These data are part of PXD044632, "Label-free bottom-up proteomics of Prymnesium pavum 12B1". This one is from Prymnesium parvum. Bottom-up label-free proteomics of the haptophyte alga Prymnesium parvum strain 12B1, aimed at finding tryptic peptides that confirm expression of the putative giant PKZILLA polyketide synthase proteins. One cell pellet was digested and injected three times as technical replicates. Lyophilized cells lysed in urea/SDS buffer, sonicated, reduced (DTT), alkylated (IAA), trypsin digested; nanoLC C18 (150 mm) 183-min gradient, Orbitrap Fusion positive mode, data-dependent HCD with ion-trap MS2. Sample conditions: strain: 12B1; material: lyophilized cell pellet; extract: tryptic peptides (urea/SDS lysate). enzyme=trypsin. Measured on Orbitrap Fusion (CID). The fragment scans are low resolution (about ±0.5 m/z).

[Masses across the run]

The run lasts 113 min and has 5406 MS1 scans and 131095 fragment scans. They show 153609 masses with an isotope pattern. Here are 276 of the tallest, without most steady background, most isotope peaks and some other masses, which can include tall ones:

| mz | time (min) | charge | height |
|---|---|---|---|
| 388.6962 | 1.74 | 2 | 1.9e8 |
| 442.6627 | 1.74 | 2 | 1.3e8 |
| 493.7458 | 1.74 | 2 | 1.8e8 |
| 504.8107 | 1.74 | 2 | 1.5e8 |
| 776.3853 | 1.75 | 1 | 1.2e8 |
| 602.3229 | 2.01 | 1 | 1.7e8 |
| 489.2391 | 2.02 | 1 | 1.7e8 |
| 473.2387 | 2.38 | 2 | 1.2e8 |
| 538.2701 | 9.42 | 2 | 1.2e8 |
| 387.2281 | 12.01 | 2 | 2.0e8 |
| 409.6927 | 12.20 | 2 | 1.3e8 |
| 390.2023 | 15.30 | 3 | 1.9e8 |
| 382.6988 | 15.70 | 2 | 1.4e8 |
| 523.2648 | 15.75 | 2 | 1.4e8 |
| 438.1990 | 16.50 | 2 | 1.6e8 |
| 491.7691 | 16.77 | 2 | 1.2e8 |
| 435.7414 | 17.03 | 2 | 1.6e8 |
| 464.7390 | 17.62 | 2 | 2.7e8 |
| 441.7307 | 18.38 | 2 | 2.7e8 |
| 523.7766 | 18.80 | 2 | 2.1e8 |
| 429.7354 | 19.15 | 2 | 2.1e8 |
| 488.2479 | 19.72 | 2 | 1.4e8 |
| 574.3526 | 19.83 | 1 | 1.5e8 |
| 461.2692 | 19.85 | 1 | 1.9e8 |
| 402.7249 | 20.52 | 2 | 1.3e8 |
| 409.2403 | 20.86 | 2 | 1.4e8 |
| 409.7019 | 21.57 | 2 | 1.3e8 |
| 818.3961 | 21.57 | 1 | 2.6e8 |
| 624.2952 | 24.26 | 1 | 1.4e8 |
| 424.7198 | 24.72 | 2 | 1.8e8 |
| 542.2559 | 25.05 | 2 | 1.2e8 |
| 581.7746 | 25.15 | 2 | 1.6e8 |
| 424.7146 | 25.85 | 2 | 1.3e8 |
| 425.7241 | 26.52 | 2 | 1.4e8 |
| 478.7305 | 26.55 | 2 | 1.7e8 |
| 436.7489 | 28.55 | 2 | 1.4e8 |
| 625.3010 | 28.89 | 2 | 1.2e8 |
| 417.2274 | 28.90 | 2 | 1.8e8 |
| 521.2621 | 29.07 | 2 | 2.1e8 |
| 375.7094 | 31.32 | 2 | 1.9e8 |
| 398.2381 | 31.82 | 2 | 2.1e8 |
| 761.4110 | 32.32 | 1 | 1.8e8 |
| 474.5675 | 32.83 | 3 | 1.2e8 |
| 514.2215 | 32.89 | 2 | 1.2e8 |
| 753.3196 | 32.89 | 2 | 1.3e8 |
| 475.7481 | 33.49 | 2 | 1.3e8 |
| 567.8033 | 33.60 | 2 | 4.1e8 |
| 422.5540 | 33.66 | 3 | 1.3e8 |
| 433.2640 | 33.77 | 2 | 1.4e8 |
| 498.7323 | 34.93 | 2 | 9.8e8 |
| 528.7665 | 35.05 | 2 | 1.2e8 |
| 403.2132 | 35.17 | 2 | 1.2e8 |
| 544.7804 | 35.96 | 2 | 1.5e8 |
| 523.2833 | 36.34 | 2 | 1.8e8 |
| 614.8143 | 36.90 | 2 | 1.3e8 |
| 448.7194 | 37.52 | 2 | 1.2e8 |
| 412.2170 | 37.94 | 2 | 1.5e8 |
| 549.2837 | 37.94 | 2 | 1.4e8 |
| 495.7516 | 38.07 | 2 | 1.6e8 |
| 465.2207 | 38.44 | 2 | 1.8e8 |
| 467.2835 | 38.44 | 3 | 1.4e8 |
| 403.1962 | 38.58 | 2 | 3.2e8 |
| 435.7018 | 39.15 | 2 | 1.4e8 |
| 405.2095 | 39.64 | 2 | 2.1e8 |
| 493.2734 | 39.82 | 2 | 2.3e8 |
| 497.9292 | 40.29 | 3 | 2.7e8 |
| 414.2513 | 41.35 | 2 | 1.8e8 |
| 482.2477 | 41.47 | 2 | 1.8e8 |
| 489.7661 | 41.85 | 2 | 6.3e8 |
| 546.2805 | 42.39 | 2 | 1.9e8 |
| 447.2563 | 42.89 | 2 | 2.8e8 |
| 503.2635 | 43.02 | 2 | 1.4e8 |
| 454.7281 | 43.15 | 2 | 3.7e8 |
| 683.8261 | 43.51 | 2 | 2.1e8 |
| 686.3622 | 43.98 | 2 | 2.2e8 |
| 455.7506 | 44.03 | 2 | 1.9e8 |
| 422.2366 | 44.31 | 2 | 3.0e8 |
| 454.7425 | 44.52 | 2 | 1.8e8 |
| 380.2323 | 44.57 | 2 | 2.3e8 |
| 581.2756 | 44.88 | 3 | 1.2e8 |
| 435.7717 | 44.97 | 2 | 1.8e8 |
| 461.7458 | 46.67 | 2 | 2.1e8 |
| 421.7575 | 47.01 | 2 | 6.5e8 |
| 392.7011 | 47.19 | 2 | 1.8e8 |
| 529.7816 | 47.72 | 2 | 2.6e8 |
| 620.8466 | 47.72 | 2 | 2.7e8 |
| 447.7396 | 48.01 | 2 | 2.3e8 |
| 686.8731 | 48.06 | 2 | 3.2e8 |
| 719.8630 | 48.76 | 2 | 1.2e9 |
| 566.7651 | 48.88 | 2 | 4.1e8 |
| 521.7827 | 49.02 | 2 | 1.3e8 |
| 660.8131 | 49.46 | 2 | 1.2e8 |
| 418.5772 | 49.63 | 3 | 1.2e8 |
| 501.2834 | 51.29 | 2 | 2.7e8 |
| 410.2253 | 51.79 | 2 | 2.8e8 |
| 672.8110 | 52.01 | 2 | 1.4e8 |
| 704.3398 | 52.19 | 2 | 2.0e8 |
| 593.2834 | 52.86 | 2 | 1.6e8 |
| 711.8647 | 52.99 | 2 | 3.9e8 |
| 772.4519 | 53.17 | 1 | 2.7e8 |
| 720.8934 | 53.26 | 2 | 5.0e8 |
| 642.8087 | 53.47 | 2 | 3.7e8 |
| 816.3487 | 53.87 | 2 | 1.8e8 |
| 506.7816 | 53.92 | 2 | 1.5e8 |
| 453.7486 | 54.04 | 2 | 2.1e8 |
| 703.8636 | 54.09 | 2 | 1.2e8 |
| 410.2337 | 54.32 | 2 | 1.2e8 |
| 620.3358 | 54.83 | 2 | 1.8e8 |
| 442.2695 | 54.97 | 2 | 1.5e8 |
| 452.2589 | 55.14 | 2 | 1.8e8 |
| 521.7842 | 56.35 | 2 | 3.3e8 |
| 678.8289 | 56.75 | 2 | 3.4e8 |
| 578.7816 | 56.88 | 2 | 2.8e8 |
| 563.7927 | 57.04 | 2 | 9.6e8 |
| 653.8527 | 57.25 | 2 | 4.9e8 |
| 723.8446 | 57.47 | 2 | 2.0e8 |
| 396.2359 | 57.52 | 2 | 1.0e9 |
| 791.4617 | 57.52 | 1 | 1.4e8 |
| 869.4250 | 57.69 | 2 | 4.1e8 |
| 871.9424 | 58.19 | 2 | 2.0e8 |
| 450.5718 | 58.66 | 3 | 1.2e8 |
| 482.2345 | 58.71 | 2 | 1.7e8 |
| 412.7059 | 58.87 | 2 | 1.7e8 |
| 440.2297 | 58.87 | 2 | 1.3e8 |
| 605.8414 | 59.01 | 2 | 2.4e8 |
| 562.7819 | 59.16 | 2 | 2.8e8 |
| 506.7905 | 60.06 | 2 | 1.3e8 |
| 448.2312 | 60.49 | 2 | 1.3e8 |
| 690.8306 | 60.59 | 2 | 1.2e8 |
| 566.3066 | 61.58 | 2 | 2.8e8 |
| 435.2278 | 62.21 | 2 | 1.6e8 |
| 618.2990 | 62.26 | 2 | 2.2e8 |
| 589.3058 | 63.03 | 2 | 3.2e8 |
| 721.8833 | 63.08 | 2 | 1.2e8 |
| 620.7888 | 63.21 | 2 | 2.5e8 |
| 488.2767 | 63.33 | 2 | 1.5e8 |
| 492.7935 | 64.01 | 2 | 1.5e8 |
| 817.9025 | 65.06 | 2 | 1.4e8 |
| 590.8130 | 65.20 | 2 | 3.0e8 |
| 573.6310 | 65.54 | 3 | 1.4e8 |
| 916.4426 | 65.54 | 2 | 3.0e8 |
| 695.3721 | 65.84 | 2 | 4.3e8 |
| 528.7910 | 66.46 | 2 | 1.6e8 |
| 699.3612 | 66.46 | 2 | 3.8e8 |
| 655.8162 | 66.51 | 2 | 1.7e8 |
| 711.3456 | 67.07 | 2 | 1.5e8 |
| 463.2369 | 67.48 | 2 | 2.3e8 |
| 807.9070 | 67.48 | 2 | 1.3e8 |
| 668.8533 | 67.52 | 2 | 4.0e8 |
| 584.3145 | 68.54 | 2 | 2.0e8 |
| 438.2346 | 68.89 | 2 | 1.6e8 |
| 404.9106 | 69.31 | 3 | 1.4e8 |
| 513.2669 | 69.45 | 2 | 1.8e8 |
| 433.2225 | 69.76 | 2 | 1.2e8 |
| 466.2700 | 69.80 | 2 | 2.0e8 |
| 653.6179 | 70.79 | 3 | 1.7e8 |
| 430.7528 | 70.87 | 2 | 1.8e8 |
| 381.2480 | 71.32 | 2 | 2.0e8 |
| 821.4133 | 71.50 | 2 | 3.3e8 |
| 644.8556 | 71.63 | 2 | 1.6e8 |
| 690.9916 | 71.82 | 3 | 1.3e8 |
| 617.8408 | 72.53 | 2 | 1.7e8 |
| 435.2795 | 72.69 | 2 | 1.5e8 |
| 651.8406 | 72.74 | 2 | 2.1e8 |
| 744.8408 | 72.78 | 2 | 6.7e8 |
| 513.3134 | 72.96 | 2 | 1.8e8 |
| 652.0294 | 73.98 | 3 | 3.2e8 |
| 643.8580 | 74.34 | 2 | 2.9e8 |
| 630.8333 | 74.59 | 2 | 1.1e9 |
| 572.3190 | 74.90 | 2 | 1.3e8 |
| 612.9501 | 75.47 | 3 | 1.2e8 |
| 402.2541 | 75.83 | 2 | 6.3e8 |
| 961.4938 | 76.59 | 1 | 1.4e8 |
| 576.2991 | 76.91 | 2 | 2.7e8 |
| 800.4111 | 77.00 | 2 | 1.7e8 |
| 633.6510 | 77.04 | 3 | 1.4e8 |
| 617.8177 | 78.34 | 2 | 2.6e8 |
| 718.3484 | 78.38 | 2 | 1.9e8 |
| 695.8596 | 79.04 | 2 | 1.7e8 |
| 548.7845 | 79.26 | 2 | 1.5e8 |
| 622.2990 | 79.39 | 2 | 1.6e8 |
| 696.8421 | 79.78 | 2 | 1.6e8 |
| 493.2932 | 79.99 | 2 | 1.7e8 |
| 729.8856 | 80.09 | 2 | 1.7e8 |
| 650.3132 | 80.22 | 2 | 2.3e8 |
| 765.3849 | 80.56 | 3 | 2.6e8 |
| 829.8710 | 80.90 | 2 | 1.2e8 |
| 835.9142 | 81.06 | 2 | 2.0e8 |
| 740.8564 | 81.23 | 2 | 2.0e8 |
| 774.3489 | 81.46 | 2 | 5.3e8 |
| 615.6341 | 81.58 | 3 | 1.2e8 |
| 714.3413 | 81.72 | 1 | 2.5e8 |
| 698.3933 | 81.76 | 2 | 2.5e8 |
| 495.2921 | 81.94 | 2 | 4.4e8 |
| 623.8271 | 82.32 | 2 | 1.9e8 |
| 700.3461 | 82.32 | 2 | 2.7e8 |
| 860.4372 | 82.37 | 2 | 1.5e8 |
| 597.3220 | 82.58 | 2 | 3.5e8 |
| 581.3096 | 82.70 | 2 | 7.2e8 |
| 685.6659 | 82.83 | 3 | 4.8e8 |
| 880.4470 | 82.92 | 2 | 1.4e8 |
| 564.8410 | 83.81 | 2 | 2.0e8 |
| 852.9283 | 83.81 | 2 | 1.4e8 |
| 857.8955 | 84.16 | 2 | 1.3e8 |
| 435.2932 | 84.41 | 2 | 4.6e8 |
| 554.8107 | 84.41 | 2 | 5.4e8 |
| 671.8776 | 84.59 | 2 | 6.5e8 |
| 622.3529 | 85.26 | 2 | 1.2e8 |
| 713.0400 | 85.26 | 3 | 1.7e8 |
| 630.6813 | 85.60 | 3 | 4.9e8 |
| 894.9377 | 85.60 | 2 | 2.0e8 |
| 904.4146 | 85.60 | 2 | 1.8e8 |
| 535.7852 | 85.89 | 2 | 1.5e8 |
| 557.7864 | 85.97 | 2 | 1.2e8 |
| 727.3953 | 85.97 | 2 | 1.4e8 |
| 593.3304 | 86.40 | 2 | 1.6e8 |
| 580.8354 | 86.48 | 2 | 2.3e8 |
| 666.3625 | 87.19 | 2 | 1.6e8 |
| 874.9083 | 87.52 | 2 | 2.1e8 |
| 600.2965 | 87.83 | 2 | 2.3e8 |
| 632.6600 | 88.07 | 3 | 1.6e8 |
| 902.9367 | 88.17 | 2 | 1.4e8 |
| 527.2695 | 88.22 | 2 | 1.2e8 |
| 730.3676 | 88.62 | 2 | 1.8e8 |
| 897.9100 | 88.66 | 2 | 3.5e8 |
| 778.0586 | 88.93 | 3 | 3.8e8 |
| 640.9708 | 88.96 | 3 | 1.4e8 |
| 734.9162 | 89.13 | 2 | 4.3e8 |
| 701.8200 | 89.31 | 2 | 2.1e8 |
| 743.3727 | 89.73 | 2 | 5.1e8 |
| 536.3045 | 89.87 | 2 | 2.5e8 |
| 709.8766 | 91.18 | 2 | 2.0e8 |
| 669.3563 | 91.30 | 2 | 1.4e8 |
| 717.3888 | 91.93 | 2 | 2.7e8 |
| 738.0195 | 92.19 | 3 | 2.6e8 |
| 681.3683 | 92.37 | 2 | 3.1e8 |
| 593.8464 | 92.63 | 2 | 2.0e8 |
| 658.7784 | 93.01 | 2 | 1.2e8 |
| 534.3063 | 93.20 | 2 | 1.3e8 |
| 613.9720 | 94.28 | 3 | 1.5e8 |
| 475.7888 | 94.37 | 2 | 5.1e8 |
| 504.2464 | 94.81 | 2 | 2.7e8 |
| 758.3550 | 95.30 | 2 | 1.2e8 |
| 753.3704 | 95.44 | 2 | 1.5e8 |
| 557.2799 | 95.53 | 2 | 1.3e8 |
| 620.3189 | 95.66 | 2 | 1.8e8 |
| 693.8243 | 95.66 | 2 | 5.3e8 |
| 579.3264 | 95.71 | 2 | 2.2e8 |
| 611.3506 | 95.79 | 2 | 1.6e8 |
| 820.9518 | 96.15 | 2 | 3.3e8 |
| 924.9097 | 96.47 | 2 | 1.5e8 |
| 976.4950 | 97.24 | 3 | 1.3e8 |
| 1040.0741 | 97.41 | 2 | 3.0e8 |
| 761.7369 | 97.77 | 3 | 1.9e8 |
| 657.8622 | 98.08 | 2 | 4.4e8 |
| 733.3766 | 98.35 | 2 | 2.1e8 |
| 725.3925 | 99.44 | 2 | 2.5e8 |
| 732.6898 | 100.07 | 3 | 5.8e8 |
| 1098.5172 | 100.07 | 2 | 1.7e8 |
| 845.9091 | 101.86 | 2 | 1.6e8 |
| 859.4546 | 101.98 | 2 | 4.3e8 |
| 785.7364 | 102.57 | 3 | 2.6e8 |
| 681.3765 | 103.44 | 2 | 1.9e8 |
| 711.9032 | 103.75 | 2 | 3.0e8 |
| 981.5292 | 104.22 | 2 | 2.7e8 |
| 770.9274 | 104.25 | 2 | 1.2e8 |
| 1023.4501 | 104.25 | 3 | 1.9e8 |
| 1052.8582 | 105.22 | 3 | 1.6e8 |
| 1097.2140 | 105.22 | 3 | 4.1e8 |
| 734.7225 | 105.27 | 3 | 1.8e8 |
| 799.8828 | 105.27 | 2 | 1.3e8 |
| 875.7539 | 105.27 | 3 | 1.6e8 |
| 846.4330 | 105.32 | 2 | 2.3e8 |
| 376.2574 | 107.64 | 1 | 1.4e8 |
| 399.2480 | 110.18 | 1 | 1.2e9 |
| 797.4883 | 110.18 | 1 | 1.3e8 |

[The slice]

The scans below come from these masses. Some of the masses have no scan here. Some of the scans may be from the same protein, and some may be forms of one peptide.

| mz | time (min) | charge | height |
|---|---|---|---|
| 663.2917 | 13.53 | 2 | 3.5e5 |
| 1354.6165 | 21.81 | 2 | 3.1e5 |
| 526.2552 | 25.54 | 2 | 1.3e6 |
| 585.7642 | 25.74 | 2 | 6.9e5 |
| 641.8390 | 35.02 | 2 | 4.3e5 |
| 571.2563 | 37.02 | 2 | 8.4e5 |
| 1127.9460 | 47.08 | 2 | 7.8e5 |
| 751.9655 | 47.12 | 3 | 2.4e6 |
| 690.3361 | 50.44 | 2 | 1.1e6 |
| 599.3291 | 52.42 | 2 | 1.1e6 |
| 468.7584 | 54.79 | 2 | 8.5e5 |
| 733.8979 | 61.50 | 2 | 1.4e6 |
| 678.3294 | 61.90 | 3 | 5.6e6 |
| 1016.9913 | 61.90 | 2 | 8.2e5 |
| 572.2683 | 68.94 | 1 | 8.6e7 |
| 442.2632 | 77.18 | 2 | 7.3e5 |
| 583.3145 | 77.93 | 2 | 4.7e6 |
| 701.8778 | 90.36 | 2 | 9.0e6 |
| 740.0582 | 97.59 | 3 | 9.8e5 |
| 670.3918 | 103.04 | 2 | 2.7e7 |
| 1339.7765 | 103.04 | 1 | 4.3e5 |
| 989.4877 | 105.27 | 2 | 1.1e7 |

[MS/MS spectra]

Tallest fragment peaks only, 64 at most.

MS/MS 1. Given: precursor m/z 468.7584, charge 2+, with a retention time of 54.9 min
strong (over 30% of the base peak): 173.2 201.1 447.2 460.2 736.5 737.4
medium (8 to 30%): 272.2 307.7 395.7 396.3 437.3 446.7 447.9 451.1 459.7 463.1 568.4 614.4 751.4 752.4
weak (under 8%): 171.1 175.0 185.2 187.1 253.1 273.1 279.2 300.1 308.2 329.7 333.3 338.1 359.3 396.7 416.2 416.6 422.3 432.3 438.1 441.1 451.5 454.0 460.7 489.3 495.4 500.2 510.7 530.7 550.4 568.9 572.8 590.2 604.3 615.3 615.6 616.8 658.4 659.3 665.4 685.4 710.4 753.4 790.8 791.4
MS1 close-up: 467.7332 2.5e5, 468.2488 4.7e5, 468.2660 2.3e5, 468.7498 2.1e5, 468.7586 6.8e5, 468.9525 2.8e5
Interpreted peaks: 175.0 = y1 +R; 338.1 = y2 +Y; 437.3 = y3 +V; 550.4 = y4 +I; 665.4 = y5 +D; 736.5 = y6 +A; 201.1 = b2 +TV; 272.2 = b3 +A; 500.2 = b5 +DI; 173.2 = a2; 459.7 = precursor-H2O++; 737.4 = y6 isotope
Sequence: TVADIVYR (99%)
Protein: Uncharacterized protein (AB1Y20_018612, A0AB34JNR1)

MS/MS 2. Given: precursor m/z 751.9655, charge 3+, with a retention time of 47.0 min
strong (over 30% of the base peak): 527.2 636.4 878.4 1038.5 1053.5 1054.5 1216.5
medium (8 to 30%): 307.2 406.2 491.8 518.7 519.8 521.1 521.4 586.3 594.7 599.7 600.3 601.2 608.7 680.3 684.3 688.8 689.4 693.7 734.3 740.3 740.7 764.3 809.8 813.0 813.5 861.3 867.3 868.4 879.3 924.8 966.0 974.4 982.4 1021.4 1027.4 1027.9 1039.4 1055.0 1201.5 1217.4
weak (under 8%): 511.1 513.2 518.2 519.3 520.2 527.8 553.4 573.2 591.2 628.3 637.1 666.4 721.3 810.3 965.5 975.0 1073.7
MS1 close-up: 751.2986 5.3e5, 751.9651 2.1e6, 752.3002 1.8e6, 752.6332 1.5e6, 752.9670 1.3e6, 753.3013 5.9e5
Interpreted peaks: 307.2 = y2 +C[Carbamidomethyl]K; 406.2 = y3 +V; 521.4 = y4 +D; 636.4 = y5 +D; 764.3 = y6 +Q; 878.4 = y7 +N; 1038.5 = y8 +C[Carbamidomethyl]; 519.8 = y8++; 1201.5 = y9 +Y; 601.2 = y9++; 637.1 = y10++ +A; 693.7 = y11++ +N; 1027.4 = y17++; 684.3 = b6; 868.4 = b8 +AL; 982.4 = b9 +N; 491.8 = b9++; 1053.5 = b10 +A; 527.2 = b10++; 1216.5 = b11 +Y; 608.7 = b11++; 688.8 = b12++ +C[Carbamidomethyl]; 809.8 = b14++ +NQ; 867.3 = b15++ +D; 924.8 = b16++ +D; 974.4 = b17++ +V; 861.3 = y7-NH3; 1021.4 = y8-NH3; 518.2 = b10-H2O++; 879.3 = y7 isotope; 1039.4 = y8 isotope; 1217.4 = b11 isotope
Sequence: AEGC[Carbamidomethyl]EHALNAYC[Carbamidomethyl]NQDDVC[Carbamidomethyl]K (99%)
Protein: Secreted protein (AB1Y20_001539, A0AB34K818)

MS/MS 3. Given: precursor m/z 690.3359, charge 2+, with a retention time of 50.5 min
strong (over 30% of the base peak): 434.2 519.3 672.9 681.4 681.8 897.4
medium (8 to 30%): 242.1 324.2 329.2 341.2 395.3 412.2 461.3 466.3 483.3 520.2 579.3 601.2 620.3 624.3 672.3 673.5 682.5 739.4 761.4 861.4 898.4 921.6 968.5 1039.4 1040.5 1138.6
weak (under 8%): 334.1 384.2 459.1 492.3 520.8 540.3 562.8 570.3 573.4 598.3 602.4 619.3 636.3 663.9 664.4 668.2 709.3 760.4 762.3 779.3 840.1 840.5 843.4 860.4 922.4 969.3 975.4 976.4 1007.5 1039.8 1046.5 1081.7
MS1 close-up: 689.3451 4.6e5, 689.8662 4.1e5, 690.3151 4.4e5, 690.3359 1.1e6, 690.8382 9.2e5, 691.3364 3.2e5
Interpreted peaks: 329.2 = y3 +GPR; 492.3 = y4 +Y; 579.3 = y5 +S; 739.4 = y6 +C[Carbamidomethyl]; 840.5 = y7 +T; 897.4 = y8 +G; 968.5 = y9 +A; 1039.4 = y10 +A; 1138.6 = y11 +V; 242.1 = b2 +QL; 341.2 = b3 +V; 412.2 = b4 +A; 483.3 = b5 +A; 540.3 = b6 +G; 324.2 = b3-NH3; 395.3 = b4-NH3; 466.3 = b5-NH3; 624.3 = b7-NH3; 384.2 = a4; 860.4 = a9; 681.4 = precursor-H2O++; 898.4 = y8 isotope; 969.3 = y9 isotope
Sequence: QLVAAGTC[Carbamidomethyl]SYGPR (99%)
Protein: Fructose-bisphosphatase (AB1Y20_008205, A0AB34IUS8)

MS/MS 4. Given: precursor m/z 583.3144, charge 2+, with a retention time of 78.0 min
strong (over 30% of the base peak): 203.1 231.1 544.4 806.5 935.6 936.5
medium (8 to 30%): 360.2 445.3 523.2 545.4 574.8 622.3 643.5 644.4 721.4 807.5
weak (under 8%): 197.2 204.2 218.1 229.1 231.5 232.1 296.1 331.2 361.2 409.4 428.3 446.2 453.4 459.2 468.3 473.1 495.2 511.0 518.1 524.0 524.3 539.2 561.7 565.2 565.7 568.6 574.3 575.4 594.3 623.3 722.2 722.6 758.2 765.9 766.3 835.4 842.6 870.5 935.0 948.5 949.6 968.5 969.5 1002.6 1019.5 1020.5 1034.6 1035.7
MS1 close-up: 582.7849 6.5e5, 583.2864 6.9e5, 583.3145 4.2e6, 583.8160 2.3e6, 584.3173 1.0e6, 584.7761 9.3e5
Interpreted peaks: 218.1 = y2 +AK; 331.2 = y3 +L; 445.3 = y4 +N; 544.4 = y5 +V; 643.5 = y6 +V; 806.5 = y7 +Y; 935.6 = y8 +E; 468.3 = y8++; 1034.6 = y9 +V; 231.1 = b2 +MV; 360.2 = b3 +E; 523.2 = b4 +Y; 622.3 = b5 +V; 721.4 = b6 +V; 835.4 = b7 +N; 948.5 = b8 +L; 1019.5 = b9 +A; 428.3 = y4-NH3; 203.1 = a2; 495.2 = a4; 594.3 = a5; 574.3 = precursor-H2O++; 361.2 = b3 isotope; 446.2 = y4 isotope; 545.4 = y5 isotope; 623.3 = b5 isotope; 644.4 = y6 isotope; 722.2 = b6 isotope; 807.5 = y7 isotope; 936.5 = y8 isotope; 949.6 = b8 isotope; 1020.5 = b9 isotope
Sequence: MVEYVVNLAK (99%)
Protein: 3-keto-5-aminohexanoate cleavage enzyme (AB1Y20_021751, A0AB34JKC5)

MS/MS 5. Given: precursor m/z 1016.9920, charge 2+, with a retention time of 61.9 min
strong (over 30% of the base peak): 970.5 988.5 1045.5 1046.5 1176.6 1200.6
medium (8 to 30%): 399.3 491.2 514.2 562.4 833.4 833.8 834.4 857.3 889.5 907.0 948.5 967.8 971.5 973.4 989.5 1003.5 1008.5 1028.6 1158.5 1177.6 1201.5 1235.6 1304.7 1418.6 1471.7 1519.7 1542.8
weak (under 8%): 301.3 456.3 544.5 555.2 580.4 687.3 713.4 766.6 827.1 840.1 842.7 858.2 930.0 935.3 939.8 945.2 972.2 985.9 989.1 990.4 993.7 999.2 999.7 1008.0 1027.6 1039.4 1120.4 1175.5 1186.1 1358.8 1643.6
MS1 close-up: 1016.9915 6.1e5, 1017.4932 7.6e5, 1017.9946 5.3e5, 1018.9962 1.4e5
Interpreted peaks: 491.2 = y4; 562.4 = y5 +A; 833.4 = y8 +GTL; 948.5 = y9 +D; 1045.5 = y10 +P; 1176.6 = y11 +M; 1304.7 = y12 +K; 1418.6 = y13 +N; 1519.7 = y14 +T; 967.8 = y18++; 399.3 = b4; 514.2 = b5 +D; 857.3 = b8 +TNK; 988.5 = b9 +M; 1200.6 = b11 +PD; 1358.8 = b13 +GT; 1471.7 = b14 +L; 1542.8 = b15 +A; 1027.6 = y10-H2O; 1028.6 = y10-NH3; 1158.5 = y11-H2O; 930.0 = y17-H2O++; 970.5 = b9-H2O; 1008.0 = precursor-H2O++; 858.2 = b8 isotope; 1046.5 = y10 isotope; 1177.6 = y11 isotope; 1201.5 = b11 isotope
Sequence: VGLEDTNKMPDGTLATNEK (99%)
Protein: 3-keto-5-aminohexanoate cleavage enzyme (AB1Y20_021751, A0AB34JKC5)

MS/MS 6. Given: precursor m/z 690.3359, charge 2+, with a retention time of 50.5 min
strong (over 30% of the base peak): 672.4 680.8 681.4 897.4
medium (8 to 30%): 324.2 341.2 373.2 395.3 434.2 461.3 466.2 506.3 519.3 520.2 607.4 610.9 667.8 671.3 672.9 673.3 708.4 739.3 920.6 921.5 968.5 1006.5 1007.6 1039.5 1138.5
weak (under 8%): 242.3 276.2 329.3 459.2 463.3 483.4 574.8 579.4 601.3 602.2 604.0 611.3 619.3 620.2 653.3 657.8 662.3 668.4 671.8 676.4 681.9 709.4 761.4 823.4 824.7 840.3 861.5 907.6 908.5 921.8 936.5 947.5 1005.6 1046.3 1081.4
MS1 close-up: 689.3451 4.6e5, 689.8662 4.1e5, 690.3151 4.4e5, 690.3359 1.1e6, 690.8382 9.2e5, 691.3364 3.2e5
The same precursor as scan 3 and at about the same time. Recurring here: that scan's y3, y5, y6, y7, y8, y9, y10 and y11.
Interpreted peaks: 329.3 = y3 +GPR; 579.4 = y5 +SY; 739.3 = y6 +C[Carbamidomethyl]; 840.3 = y7 +T; 897.4 = y8 +G; 968.5 = y9 +A; 1039.5 = y10 +A; 1138.5 = y11 +V; 242.3 = b2 +QL; 341.2 = b3 +V; 483.4 = b5 +AA; 823.4 = y7-NH3; 324.2 = b3-NH3; 395.3 = b4-NH3; 466.2 = b5-NH3; 681.4 = precursor-H2O++
Sequence: QLVAAGTC[Carbamidomethyl]SYGPR (99%)
Protein: Fructose-bisphosphatase (AB1Y20_008205, A0AB34IUS8)

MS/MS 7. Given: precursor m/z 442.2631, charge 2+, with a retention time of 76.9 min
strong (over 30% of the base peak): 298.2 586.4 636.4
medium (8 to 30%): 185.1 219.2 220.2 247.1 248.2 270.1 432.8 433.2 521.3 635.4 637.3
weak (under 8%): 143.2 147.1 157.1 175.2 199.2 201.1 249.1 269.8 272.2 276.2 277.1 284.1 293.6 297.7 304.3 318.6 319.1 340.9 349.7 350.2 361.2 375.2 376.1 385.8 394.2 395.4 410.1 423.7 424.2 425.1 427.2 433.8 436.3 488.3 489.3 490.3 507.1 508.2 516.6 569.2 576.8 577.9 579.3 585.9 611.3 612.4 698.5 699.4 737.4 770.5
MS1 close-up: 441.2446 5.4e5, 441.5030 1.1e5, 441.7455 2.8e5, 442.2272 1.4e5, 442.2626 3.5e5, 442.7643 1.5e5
Interpreted peaks: 147.1 = y1 +K; 248.2 = y2 +T; 586.4 = y5 +PQL; 699.4 = y6 +I; 385.8 = y7++ +A; 185.1 = b2 +[Acetyl]-AA; 298.2 = b3 +I; 636.4 = b6 +PQL; 157.1 = a2; 270.1 = a3; 433.2 = precursor-H2O++; 637.3 = b6 isotope
Sequence: [Acetyl]-AAIPQLTK (99%)
Protein: 3-keto-5-aminohexanoate cleavage enzyme (AB1Y20_021751, A0AB34JKC5)

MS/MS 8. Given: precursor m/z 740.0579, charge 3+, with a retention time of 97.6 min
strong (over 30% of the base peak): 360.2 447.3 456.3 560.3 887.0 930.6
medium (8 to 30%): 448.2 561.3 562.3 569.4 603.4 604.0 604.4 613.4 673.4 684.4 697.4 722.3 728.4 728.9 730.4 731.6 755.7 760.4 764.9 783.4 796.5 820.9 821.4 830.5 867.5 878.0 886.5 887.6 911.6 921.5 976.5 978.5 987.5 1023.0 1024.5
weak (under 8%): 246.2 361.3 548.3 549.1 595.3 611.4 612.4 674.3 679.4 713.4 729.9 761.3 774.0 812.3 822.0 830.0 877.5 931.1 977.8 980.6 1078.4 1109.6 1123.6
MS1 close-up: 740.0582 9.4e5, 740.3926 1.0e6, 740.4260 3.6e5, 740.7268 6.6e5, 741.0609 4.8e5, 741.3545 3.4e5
Interpreted peaks: 246.2 = y2 +AR; 360.2 = y3 +N; 447.3 = y4 +S; 560.3 = y5 +L; 673.4 = y6 +I; 760.4 = y7 +S; 976.5 = y9 +DT; 1123.6 = y10 +F; 697.4 = y19+++; 867.5 = b8; 548.3 = b10++ +EV; 679.4 = b12++ +FD; 830.0 = b15++ +TSI; 886.5 = b16++ +L; 987.5 = b18++ +SN; 1023.0 = b19++ +A; 820.9 = b15-H2O++; 877.5 = b16-H2O++; 361.3 = y3 isotope; 448.2 = y4 isotope; 561.3 = y5 isotope; 674.3 = y6 isotope
Sequence: ETGIKPQIEVFDTSILSNAR (99%)
Protein: 3-keto-5-aminohexanoate cleavage enzyme (AB1Y20_021751, A0AB34JKC5)

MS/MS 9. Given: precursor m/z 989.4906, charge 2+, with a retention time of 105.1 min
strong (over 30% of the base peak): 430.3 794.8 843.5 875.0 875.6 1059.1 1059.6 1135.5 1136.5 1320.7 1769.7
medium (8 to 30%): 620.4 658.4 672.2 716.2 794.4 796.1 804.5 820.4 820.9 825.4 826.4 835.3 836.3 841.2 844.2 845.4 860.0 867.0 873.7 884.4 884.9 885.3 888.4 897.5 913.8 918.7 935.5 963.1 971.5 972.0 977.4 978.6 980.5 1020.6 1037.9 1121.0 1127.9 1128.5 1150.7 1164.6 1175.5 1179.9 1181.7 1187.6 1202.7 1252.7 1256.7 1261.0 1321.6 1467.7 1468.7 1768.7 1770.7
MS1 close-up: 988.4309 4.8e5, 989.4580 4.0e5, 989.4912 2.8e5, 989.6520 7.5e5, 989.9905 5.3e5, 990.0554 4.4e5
Interpreted peaks: 804.5 = y7; 875.6 = y8 +A; 1135.5 = y10 +PY; 1320.7 = y12 +GQ; 1467.7 = y13 +F; 875.0 = y16++ +PAL; 918.7 = y17++ +S; 658.4 = b7; 843.5 = b9 +GQ; 825.4 = b9-H2O; 980.5 = precursor-H2O++; 1136.5 = y10 isotope; 1321.6 = y12 isotope; 1468.7 = y13 isotope
Sequence: AASPALFGQPYAEAWAATR (90%)
Protein: Uncharacterized protein (AB1Y20_017844, A0AB34JQH4)

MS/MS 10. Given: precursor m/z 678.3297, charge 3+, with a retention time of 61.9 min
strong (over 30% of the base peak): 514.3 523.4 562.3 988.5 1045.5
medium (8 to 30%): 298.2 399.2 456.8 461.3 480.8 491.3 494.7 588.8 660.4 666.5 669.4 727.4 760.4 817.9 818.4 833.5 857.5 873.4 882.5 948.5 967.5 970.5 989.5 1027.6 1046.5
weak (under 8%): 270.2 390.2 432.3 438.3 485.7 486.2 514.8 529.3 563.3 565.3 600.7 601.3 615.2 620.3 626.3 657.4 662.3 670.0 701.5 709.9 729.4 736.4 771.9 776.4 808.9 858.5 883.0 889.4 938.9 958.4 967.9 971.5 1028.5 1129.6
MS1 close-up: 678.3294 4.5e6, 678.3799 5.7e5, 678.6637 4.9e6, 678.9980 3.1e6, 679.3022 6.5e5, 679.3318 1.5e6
Same neutral mass as scan 5, at another charge and at about the same time. Recurring here: scan 5's b8, b9, y4, y5, y8, y9, y10 and y18++.
Interpreted peaks: 390.2 = y3 +NEK; 491.3 = y4 +T; 562.3 = y5 +A; 776.4 = y7 +TL; 833.5 = y8 +G; 948.5 = y9 +D; 1045.5 = y10 +P; 523.4 = y10++; 709.9 = y13++ +NKM; 760.4 = y14++ +T; 817.9 = y15++ +D; 882.5 = y16++ +E; 938.9 = y17++ +L; 967.5 = y18++ +G; 270.2 = b3 +VGL; 399.2 = b4 +E; 514.3 = b5 +D; 615.2 = b6 +T; 729.4 = b7 +N; 857.5 = b8 +K; 988.5 = b9 +M; 494.7 = b9++; 600.7 = b11++ +PD; 736.4 = b14++ +GTL; 771.9 = b15++ +A; 657.4 = y6-H2O; 1027.6 = y10-H2O; 808.9 = y15-H2O++; 873.4 = y16-H2O++; 970.5 = b9-H2O; 727.4 = b14-H2O++; 588.8 = y11++ or y16+++; 563.3 = y5 isotope; 858.5 = b8 isotope; 989.5 = b9 isotope; 1046.5 = y10 isotope
Sequence: VGLEDTNKMPDGTLATNEK (99%)
Protein: 3-keto-5-aminohexanoate cleavage enzyme (AB1Y20_021751, A0AB34JKC5)

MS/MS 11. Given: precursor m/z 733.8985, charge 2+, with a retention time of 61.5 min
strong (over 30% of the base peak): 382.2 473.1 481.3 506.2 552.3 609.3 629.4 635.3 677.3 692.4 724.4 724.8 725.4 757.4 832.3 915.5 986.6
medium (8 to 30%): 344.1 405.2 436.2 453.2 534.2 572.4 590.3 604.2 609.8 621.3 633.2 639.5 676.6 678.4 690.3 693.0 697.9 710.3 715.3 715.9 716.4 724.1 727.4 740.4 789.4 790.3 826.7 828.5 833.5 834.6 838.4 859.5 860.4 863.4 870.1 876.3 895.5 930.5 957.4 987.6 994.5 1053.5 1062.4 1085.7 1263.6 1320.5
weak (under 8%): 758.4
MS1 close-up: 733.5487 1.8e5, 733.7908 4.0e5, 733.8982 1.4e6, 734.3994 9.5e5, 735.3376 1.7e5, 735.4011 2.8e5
Interpreted peaks: -
Sequence: no confident match

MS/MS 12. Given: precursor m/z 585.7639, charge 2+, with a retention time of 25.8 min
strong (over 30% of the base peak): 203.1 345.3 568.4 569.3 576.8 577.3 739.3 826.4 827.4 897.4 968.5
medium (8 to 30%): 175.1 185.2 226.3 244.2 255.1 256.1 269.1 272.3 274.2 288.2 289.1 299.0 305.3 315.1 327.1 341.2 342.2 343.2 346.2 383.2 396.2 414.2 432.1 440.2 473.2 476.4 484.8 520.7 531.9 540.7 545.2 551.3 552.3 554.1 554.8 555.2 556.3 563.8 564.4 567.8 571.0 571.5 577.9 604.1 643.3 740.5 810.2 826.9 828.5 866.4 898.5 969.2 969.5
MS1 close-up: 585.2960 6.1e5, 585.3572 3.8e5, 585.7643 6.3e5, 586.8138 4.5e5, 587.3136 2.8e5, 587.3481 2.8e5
Interpreted peaks: 305.3 = y3 +TGK; 739.3 = y7; 826.4 = y8 +S; 897.4 = y9 +A; 968.5 = y10 +A; 484.8 = y10++; 203.1 = b2 +TT; 274.2 = b3 +A; 345.3 = b4 +A; 432.1 = b5 +S; 866.4 = b9; 185.2 = b2-H2O; 327.1 = b4-H2O; 414.2 = b5-H2O; 175.1 = a2; 576.8 = precursor-H2O++; 740.5 = y7 isotope; 898.5 = y9 isotope
Sequence: TTAASGDFDTGK (99%)
Protein: Myosin motor domain-containing protein (AB1Y20_005884, A0AB34J321)

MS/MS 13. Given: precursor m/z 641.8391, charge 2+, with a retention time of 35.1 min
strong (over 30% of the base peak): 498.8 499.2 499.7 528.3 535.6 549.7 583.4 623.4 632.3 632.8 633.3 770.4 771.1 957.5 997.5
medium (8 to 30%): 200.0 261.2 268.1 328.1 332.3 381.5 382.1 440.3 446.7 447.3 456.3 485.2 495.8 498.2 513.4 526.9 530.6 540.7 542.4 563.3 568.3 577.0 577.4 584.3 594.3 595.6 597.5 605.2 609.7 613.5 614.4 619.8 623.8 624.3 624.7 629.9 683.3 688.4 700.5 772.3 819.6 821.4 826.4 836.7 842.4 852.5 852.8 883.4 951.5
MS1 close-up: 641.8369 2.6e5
Interpreted peaks: 261.2 = y2 +NK; 332.3 = y3 +A; 447.3 = y4 +D; 683.3 = y6 +VH; 770.4 = y7 +S; 883.4 = y8 +L; 997.5 = y9 +N; 499.2 = y9++; 549.7 = y10++ +T; 513.4 = b5; 836.7 = b8 +SVH; 951.5 = b9 +D; 268.1 = b3-H2O; 382.1 = b4-H2O; 819.6 = b8-NH3; 632.8 = precursor-H2O++
Sequence: ALTNLSVHDANK (99%)
Protein: Myosin motor domain-containing protein (AB1Y20_005884, A0AB34J321)

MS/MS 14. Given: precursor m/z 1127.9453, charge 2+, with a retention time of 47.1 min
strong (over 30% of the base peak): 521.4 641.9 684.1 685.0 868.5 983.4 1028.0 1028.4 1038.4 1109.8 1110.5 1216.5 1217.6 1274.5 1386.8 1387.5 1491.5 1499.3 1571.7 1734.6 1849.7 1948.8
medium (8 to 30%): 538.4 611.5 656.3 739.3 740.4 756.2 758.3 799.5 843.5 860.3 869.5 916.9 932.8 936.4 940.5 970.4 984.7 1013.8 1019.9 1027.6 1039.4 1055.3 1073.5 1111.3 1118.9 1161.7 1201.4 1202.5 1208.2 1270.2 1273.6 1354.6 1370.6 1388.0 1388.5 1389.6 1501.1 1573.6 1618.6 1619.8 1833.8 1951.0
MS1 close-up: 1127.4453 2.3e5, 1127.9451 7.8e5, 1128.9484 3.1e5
Relative to scan 2, this peptide measures about 1.00 Da heavier. Recurring here: that scan's b8, y4, y8 and y9.
Interpreted peaks: 521.4 = y4; 1038.4 = y8; 1201.4 = y9 +Y; 1387.5 = y11 +N[Deamidated]A; 1571.7 = y13 +AL; 1028.0 = y17++; 868.5 = b8; 983.4 = b9 +N[Deamidated]; 1217.6 = b11 +AY; 1491.5 = b13 +C[Carbamidomethyl]N; 1734.6 = b15 +QD; 1849.7 = b16 +D; 1948.8 = b17 +V; 860.3 = y7-H2O; 1370.6 = y11-NH3; 656.3 = a6; 1118.9 = precursor-H2O++; 869.5 = b8 isotope; 1039.4 = y8 isotope
Sequence: AEGC[Carbamidomethyl]EHALN[Deamidated]AYC[Carbamidomethyl]NQDDVC[Carbamidomethyl]K (55%) or AEGC[Carbamidomethyl]EHALNAYC[Carbamidomethyl]N[Deamidated]QDDVC[Carbamidomethyl]K (25%)
Protein: Secreted protein (AB1Y20_001539, A0AB34K818)

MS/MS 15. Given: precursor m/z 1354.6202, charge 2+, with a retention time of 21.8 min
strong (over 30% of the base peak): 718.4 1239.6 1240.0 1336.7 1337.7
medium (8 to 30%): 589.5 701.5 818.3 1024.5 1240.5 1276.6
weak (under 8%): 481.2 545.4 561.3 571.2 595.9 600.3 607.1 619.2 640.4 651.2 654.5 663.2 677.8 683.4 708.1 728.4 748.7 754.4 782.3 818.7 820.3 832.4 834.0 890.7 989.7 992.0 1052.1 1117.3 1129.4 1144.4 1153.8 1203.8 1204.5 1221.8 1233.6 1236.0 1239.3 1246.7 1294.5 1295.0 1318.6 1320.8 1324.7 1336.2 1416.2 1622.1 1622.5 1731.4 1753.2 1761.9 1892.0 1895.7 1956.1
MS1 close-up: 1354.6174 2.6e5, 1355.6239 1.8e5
Interpreted peaks: -
Sequence: no reliable match

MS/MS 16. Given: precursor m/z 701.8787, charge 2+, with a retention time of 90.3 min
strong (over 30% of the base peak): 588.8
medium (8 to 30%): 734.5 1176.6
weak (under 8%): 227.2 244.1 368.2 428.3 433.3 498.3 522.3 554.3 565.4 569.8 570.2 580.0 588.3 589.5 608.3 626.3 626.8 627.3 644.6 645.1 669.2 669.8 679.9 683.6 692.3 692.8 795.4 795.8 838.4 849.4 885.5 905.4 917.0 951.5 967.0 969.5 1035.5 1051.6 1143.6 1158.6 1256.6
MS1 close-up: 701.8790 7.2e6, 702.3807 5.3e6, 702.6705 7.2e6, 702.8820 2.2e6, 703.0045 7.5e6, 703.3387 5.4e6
Interpreted peaks: 838.4 = y8; 951.5 = y9 +L; 1176.6 = y11 +PQ; 588.8 = y11++; 565.4 = b5; 795.4 = b7 +DD; 1143.6 = b11; 1256.6 = b12 +I; 692.8 = precursor-H2O++
Sequence: ILPQLDDGSGFIK (99%)
Protein: 3-keto-5-aminohexanoate cleavage enzyme (AB1Y20_021751, A0AB34JKC5)

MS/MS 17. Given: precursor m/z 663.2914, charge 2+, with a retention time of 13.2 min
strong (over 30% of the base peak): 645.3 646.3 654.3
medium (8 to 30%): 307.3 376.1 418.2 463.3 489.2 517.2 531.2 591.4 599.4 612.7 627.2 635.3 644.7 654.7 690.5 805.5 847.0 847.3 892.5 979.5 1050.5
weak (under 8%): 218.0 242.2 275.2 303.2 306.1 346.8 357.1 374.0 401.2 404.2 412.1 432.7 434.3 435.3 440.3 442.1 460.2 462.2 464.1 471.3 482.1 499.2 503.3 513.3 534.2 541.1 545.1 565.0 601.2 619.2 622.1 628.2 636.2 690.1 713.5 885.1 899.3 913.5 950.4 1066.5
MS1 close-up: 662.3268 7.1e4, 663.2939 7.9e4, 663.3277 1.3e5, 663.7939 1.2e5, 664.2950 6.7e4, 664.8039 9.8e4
Interpreted peaks: 275.2 = y2 +QK; 376.1 = y3 +T; 690.5 = y6 +NSL; 805.5 = y7 +D; 892.5 = y8 +S; 979.5 = y9 +S; 1066.5 = y10 +S; 591.4 = y11++ +D; 434.3 = b5; 950.4 = b10; 471.3 = y4-H2O; 242.2 = b3-H2O; 503.3 = b6-H2O; 654.3 = precursor-H2O++
Sequence: GSDSSSDNSLTQK (99%)
Protein: Myosin motor domain-containing protein (AB1Y20_005884, A0AB34J321)

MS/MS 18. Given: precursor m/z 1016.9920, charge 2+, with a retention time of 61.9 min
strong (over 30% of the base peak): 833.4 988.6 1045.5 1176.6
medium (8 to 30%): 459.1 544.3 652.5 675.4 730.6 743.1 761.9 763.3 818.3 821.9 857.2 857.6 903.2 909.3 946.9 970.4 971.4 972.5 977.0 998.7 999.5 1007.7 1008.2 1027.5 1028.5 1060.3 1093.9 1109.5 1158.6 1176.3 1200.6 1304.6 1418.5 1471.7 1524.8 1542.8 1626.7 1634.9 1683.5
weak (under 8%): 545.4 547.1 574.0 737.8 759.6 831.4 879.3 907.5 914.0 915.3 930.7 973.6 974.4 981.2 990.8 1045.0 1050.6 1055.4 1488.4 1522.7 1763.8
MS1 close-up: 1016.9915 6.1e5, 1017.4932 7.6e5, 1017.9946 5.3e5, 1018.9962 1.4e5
Same precursor as scan 5 and at about the same time. Shared peaks include that scan's b11, b14, b15, y8, y10, y11, y12 and y13.
Interpreted peaks: 675.4 = y6; 833.4 = y8 +GT; 1045.5 = y10 +PD; 1176.6 = y11 +M; 1304.6 = y12 +K; 1418.5 = y13 +N; 1634.9 = y15 +DT; 818.3 = y15++; 1763.8 = y16 +E; 857.2 = b8; 988.6 = b9 +M; 1200.6 = b11 +PD; 1471.7 = b14 +GTL; 1542.8 = b15 +A; 544.3 = y5-H2O; 1027.5 = y10-H2O; 1158.6 = y11-H2O; 970.4 = b9-H2O; 1524.8 = b15-H2O; 1626.7 = b16-NH3; 1008.2 = precursor-H2O++; 971.4 = b9-H2O isotope; 1028.5 = y10-H2O isotope
Sequence: VGLEDTNKMPDGTLATNEK (99%)
Protein: 3-keto-5-aminohexanoate cleavage enzyme (AB1Y20_021751, A0AB34JKC5)

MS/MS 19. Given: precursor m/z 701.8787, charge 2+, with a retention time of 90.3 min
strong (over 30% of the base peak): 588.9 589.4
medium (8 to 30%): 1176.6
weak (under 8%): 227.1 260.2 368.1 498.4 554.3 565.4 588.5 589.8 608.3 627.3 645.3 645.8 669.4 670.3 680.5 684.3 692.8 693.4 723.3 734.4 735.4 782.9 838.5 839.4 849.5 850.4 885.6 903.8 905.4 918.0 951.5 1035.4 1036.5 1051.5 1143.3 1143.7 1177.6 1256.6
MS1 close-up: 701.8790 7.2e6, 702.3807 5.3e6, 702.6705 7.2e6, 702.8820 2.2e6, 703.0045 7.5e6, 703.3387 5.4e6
Same precursor as scan 16 and at about the same time. Recurring here: scan 16's b5, b12, y8, y9, y11 and y11++.
Interpreted peaks: 260.2 = y2 +IK; 838.5 = y8; 951.5 = y9 +L; 1176.6 = y11 +PQ; 588.9 = y11++; 645.3 = y12++ +L; 227.1 = b2 +IL; 565.4 = b5 +PQL; 1256.6 = b12; 692.8 = precursor-H2O++; 839.4 = y8 isotope; 1177.6 = y11 isotope
Sequence: ILPQLDDGSGFIK (99%)
Protein: 3-keto-5-aminohexanoate cleavage enzyme (AB1Y20_021751, A0AB34JKC5)

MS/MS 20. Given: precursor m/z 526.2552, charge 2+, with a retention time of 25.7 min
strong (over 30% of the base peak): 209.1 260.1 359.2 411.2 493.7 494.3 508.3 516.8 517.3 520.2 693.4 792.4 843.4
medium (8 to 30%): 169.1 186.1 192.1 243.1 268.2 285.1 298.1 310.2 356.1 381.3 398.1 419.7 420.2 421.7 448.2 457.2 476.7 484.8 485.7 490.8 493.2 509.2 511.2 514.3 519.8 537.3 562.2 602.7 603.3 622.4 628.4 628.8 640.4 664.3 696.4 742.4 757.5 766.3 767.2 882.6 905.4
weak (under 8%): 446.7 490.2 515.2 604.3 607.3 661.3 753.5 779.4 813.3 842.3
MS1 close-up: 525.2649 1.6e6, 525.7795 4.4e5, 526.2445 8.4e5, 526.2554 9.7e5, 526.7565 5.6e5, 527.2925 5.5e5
Interpreted peaks: 448.2 = y4; 268.2 = y5++ +S; 622.4 = y6 +S; 693.4 = y7 +A; 792.4 = y8 +V; 476.7 = y9++ +C[Carbamidomethyl]; 260.1 = b2 +VC[Carbamidomethyl]; 359.2 = b3 +V; 905.4 = b9; 516.8 = precursor-H2O++
Sequence: VC[Carbamidomethyl]VASSVSDK (99%)
Protein: Fructose-bisphosphatase (AB1Y20_008205, A0AB34IUS8)

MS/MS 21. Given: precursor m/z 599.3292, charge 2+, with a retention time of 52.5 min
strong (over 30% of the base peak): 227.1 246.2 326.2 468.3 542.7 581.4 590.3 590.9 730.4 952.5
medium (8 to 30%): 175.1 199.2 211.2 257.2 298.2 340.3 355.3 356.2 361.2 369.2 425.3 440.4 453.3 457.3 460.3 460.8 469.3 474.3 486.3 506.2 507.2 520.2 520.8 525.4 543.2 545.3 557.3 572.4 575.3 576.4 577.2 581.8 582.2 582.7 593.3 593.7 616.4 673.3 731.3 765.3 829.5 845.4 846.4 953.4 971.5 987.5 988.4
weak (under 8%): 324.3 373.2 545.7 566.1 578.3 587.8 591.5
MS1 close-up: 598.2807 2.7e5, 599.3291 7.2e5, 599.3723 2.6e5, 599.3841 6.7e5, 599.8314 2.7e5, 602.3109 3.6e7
Interpreted peaks: 175.1 = y1 +R; 246.2 = y2 +A; 361.2 = y3 +D; 474.3 = y4 +I; 545.3 = y5 +A; 616.4 = y6 +A; 845.4 = y8 +TQ; 987.5 = y10 +AA; 542.7 = y11++ +P; 211.2 = b2 +LP; 952.5 = b10; 590.3 = precursor-H2O++; 846.4 = y8 isotope; 953.4 = b10 isotope; 988.4 = y10 isotope
Sequence: LPAATQAAIDAR (99%)
Protein: NADP-dependent oxidoreductase domain-containing protein (AB1Y20_015846, A0AB34JYY0)

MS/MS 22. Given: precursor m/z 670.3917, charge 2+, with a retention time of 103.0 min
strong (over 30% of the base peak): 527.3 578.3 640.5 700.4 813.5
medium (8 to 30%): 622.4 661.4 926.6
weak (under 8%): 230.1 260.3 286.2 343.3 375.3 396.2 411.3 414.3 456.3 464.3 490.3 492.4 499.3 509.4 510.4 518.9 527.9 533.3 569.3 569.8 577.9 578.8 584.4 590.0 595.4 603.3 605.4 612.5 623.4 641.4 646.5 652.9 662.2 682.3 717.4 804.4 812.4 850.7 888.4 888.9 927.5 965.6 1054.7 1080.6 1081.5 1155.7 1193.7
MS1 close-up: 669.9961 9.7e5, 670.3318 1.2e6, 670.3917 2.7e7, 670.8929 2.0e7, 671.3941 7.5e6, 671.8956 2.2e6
Interpreted peaks: 260.3 = y2 +LK; 375.3 = y3 +D; 490.3 = y4 +D; 603.3 = y5 +L; 700.4 = y6 +P; 813.5 = y7 +L; 926.6 = y8 +L; 1054.7 = y9 +Q; 527.9 = y9++; 1155.7 = y10 +T; 578.3 = y10++; 286.2 = b3 +AIT; 414.3 = b4 +Q; 527.3 = b5 +L; 640.5 = b6 +L; 850.7 = b8 +PL; 965.6 = b9 +D; 1080.6 = b10 +D; 1193.7 = b11 +L; 396.2 = b4-H2O; 509.4 = b5-H2O; 510.4 = b5-NH3; 622.4 = b6-H2O; 499.3 = a5; 612.5 = a6; 661.4 = precursor-H2O++; 641.4 = b6 isotope; 927.5 = y8 isotope; 1081.5 = b10 isotope
Sequence: AITQLLPLDDLK (99%)
Protein: Uncharacterized protein (AB1Y20_014065, A0AB34IHG7)

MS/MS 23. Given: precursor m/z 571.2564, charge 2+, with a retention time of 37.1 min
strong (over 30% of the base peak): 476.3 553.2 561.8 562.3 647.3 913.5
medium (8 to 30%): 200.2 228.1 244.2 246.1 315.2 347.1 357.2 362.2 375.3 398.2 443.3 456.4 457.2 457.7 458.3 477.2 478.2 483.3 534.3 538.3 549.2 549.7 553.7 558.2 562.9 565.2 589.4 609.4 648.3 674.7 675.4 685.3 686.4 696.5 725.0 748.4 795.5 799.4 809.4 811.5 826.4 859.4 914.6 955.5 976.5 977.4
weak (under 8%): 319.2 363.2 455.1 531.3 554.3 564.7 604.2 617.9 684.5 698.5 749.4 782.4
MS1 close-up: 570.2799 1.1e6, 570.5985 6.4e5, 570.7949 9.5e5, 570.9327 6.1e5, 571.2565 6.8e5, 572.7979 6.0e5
Interpreted peaks: -
Sequence: none found

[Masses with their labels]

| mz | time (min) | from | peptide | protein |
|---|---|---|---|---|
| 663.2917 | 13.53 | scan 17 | GSDSSSDNSLTQK | Myosin motor domain-containing protein (A0AB34J321) |
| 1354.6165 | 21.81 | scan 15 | unlabelled | - |
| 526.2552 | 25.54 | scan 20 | VC[Carbamidomethyl]VASSVSDK | Fructose-bisphosphatase (A0AB34IUS8) |
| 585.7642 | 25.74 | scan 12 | TTAASGDFDTGK | Myosin motor domain-containing protein (A0AB34J321) |
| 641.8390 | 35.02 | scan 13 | ALTNLSVHDANK | Myosin motor domain-containing protein (A0AB34J321) |
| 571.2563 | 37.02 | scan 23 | unlabelled | - |
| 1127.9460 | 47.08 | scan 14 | AEGC[Carbamidomethyl]EHALN[Deamidated]AYC[Carbamidomethyl]NQDDVC[Carbamidomethyl]K (uncertain) | Secreted protein (A0AB34K818) |
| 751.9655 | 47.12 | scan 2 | AEGC[Carbamidomethyl]EHALNAYC[Carbamidomethyl]NQDDVC[Carbamidomethyl]K | Secreted protein (A0AB34K818) |
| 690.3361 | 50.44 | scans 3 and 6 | QLVAAGTC[Carbamidomethyl]SYGPR | Fructose-bisphosphatase (A0AB34IUS8) |
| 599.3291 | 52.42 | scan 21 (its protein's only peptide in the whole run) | LPAATQAAIDAR | NADP-dependent oxidoreductase domain-containing protein (A0AB34JYY0) (rests on one peptide) |
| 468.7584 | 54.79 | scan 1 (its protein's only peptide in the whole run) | TVADIVYR | Uncharacterized protein (A0AB34JNR1) (rests on one peptide) |
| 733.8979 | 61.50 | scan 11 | unlabelled | - |
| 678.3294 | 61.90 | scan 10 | VGLEDTNKMPDGTLATNEK | 3-keto-5-aminohexanoate cleavage enzyme (A0AB34JKC5) |
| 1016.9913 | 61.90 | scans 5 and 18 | VGLEDTNKMPDGTLATNEK | 3-keto-5-aminohexanoate cleavage enzyme (A0AB34JKC5) |
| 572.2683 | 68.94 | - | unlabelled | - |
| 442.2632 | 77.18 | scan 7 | [Acetyl]-AAIPQLTK | 3-keto-5-aminohexanoate cleavage enzyme (A0AB34JKC5) |
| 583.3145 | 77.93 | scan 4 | MVEYVVNLAK | 3-keto-5-aminohexanoate cleavage enzyme (A0AB34JKC5) |
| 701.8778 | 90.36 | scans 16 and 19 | ILPQLDDGSGFIK | 3-keto-5-aminohexanoate cleavage enzyme (A0AB34JKC5) |
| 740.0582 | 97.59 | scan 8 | ETGIKPQIEVFDTSILSNAR | 3-keto-5-aminohexanoate cleavage enzyme (A0AB34JKC5) |
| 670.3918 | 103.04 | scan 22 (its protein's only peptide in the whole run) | AITQLLPLDDLK | Uncharacterized protein (A0AB34IHG7) (rests on one peptide) |
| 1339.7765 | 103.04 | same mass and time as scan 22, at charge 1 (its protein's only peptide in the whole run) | AITQLLPLDDLK | Uncharacterized protein (A0AB34IHG7) (rests on one peptide) |
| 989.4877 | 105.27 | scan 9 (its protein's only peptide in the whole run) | AASPALFGQPYAEAWAATR | Uncharacterized protein (A0AB34JQH4) (rests on one peptide) |

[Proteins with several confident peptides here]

- Scans 3, 6 and 20: 2 peptides of Fructose-bisphosphatase (AB1Y20_008205, A0AB34IUS8). These scans cover residues 119-128 and 177-189 of its 359 residues.
- Scans 4, 5, 7, 8, 10, 16, 18 and 19: 5 peptides of 3-keto-5-aminohexanoate cleavage enzyme (AB1Y20_021751, A0AB34JKC5). These scans cover residues 2-9, 145-164, 233-261 and 287-299 of its 314 residues.
- Scans 12, 13 and 17: 3 peptides of Myosin motor domain-containing protein (AB1Y20_005884, A0AB34J321). These scans cover residues 182-194, 856-867 and 1323-1334 of its 1549 residues.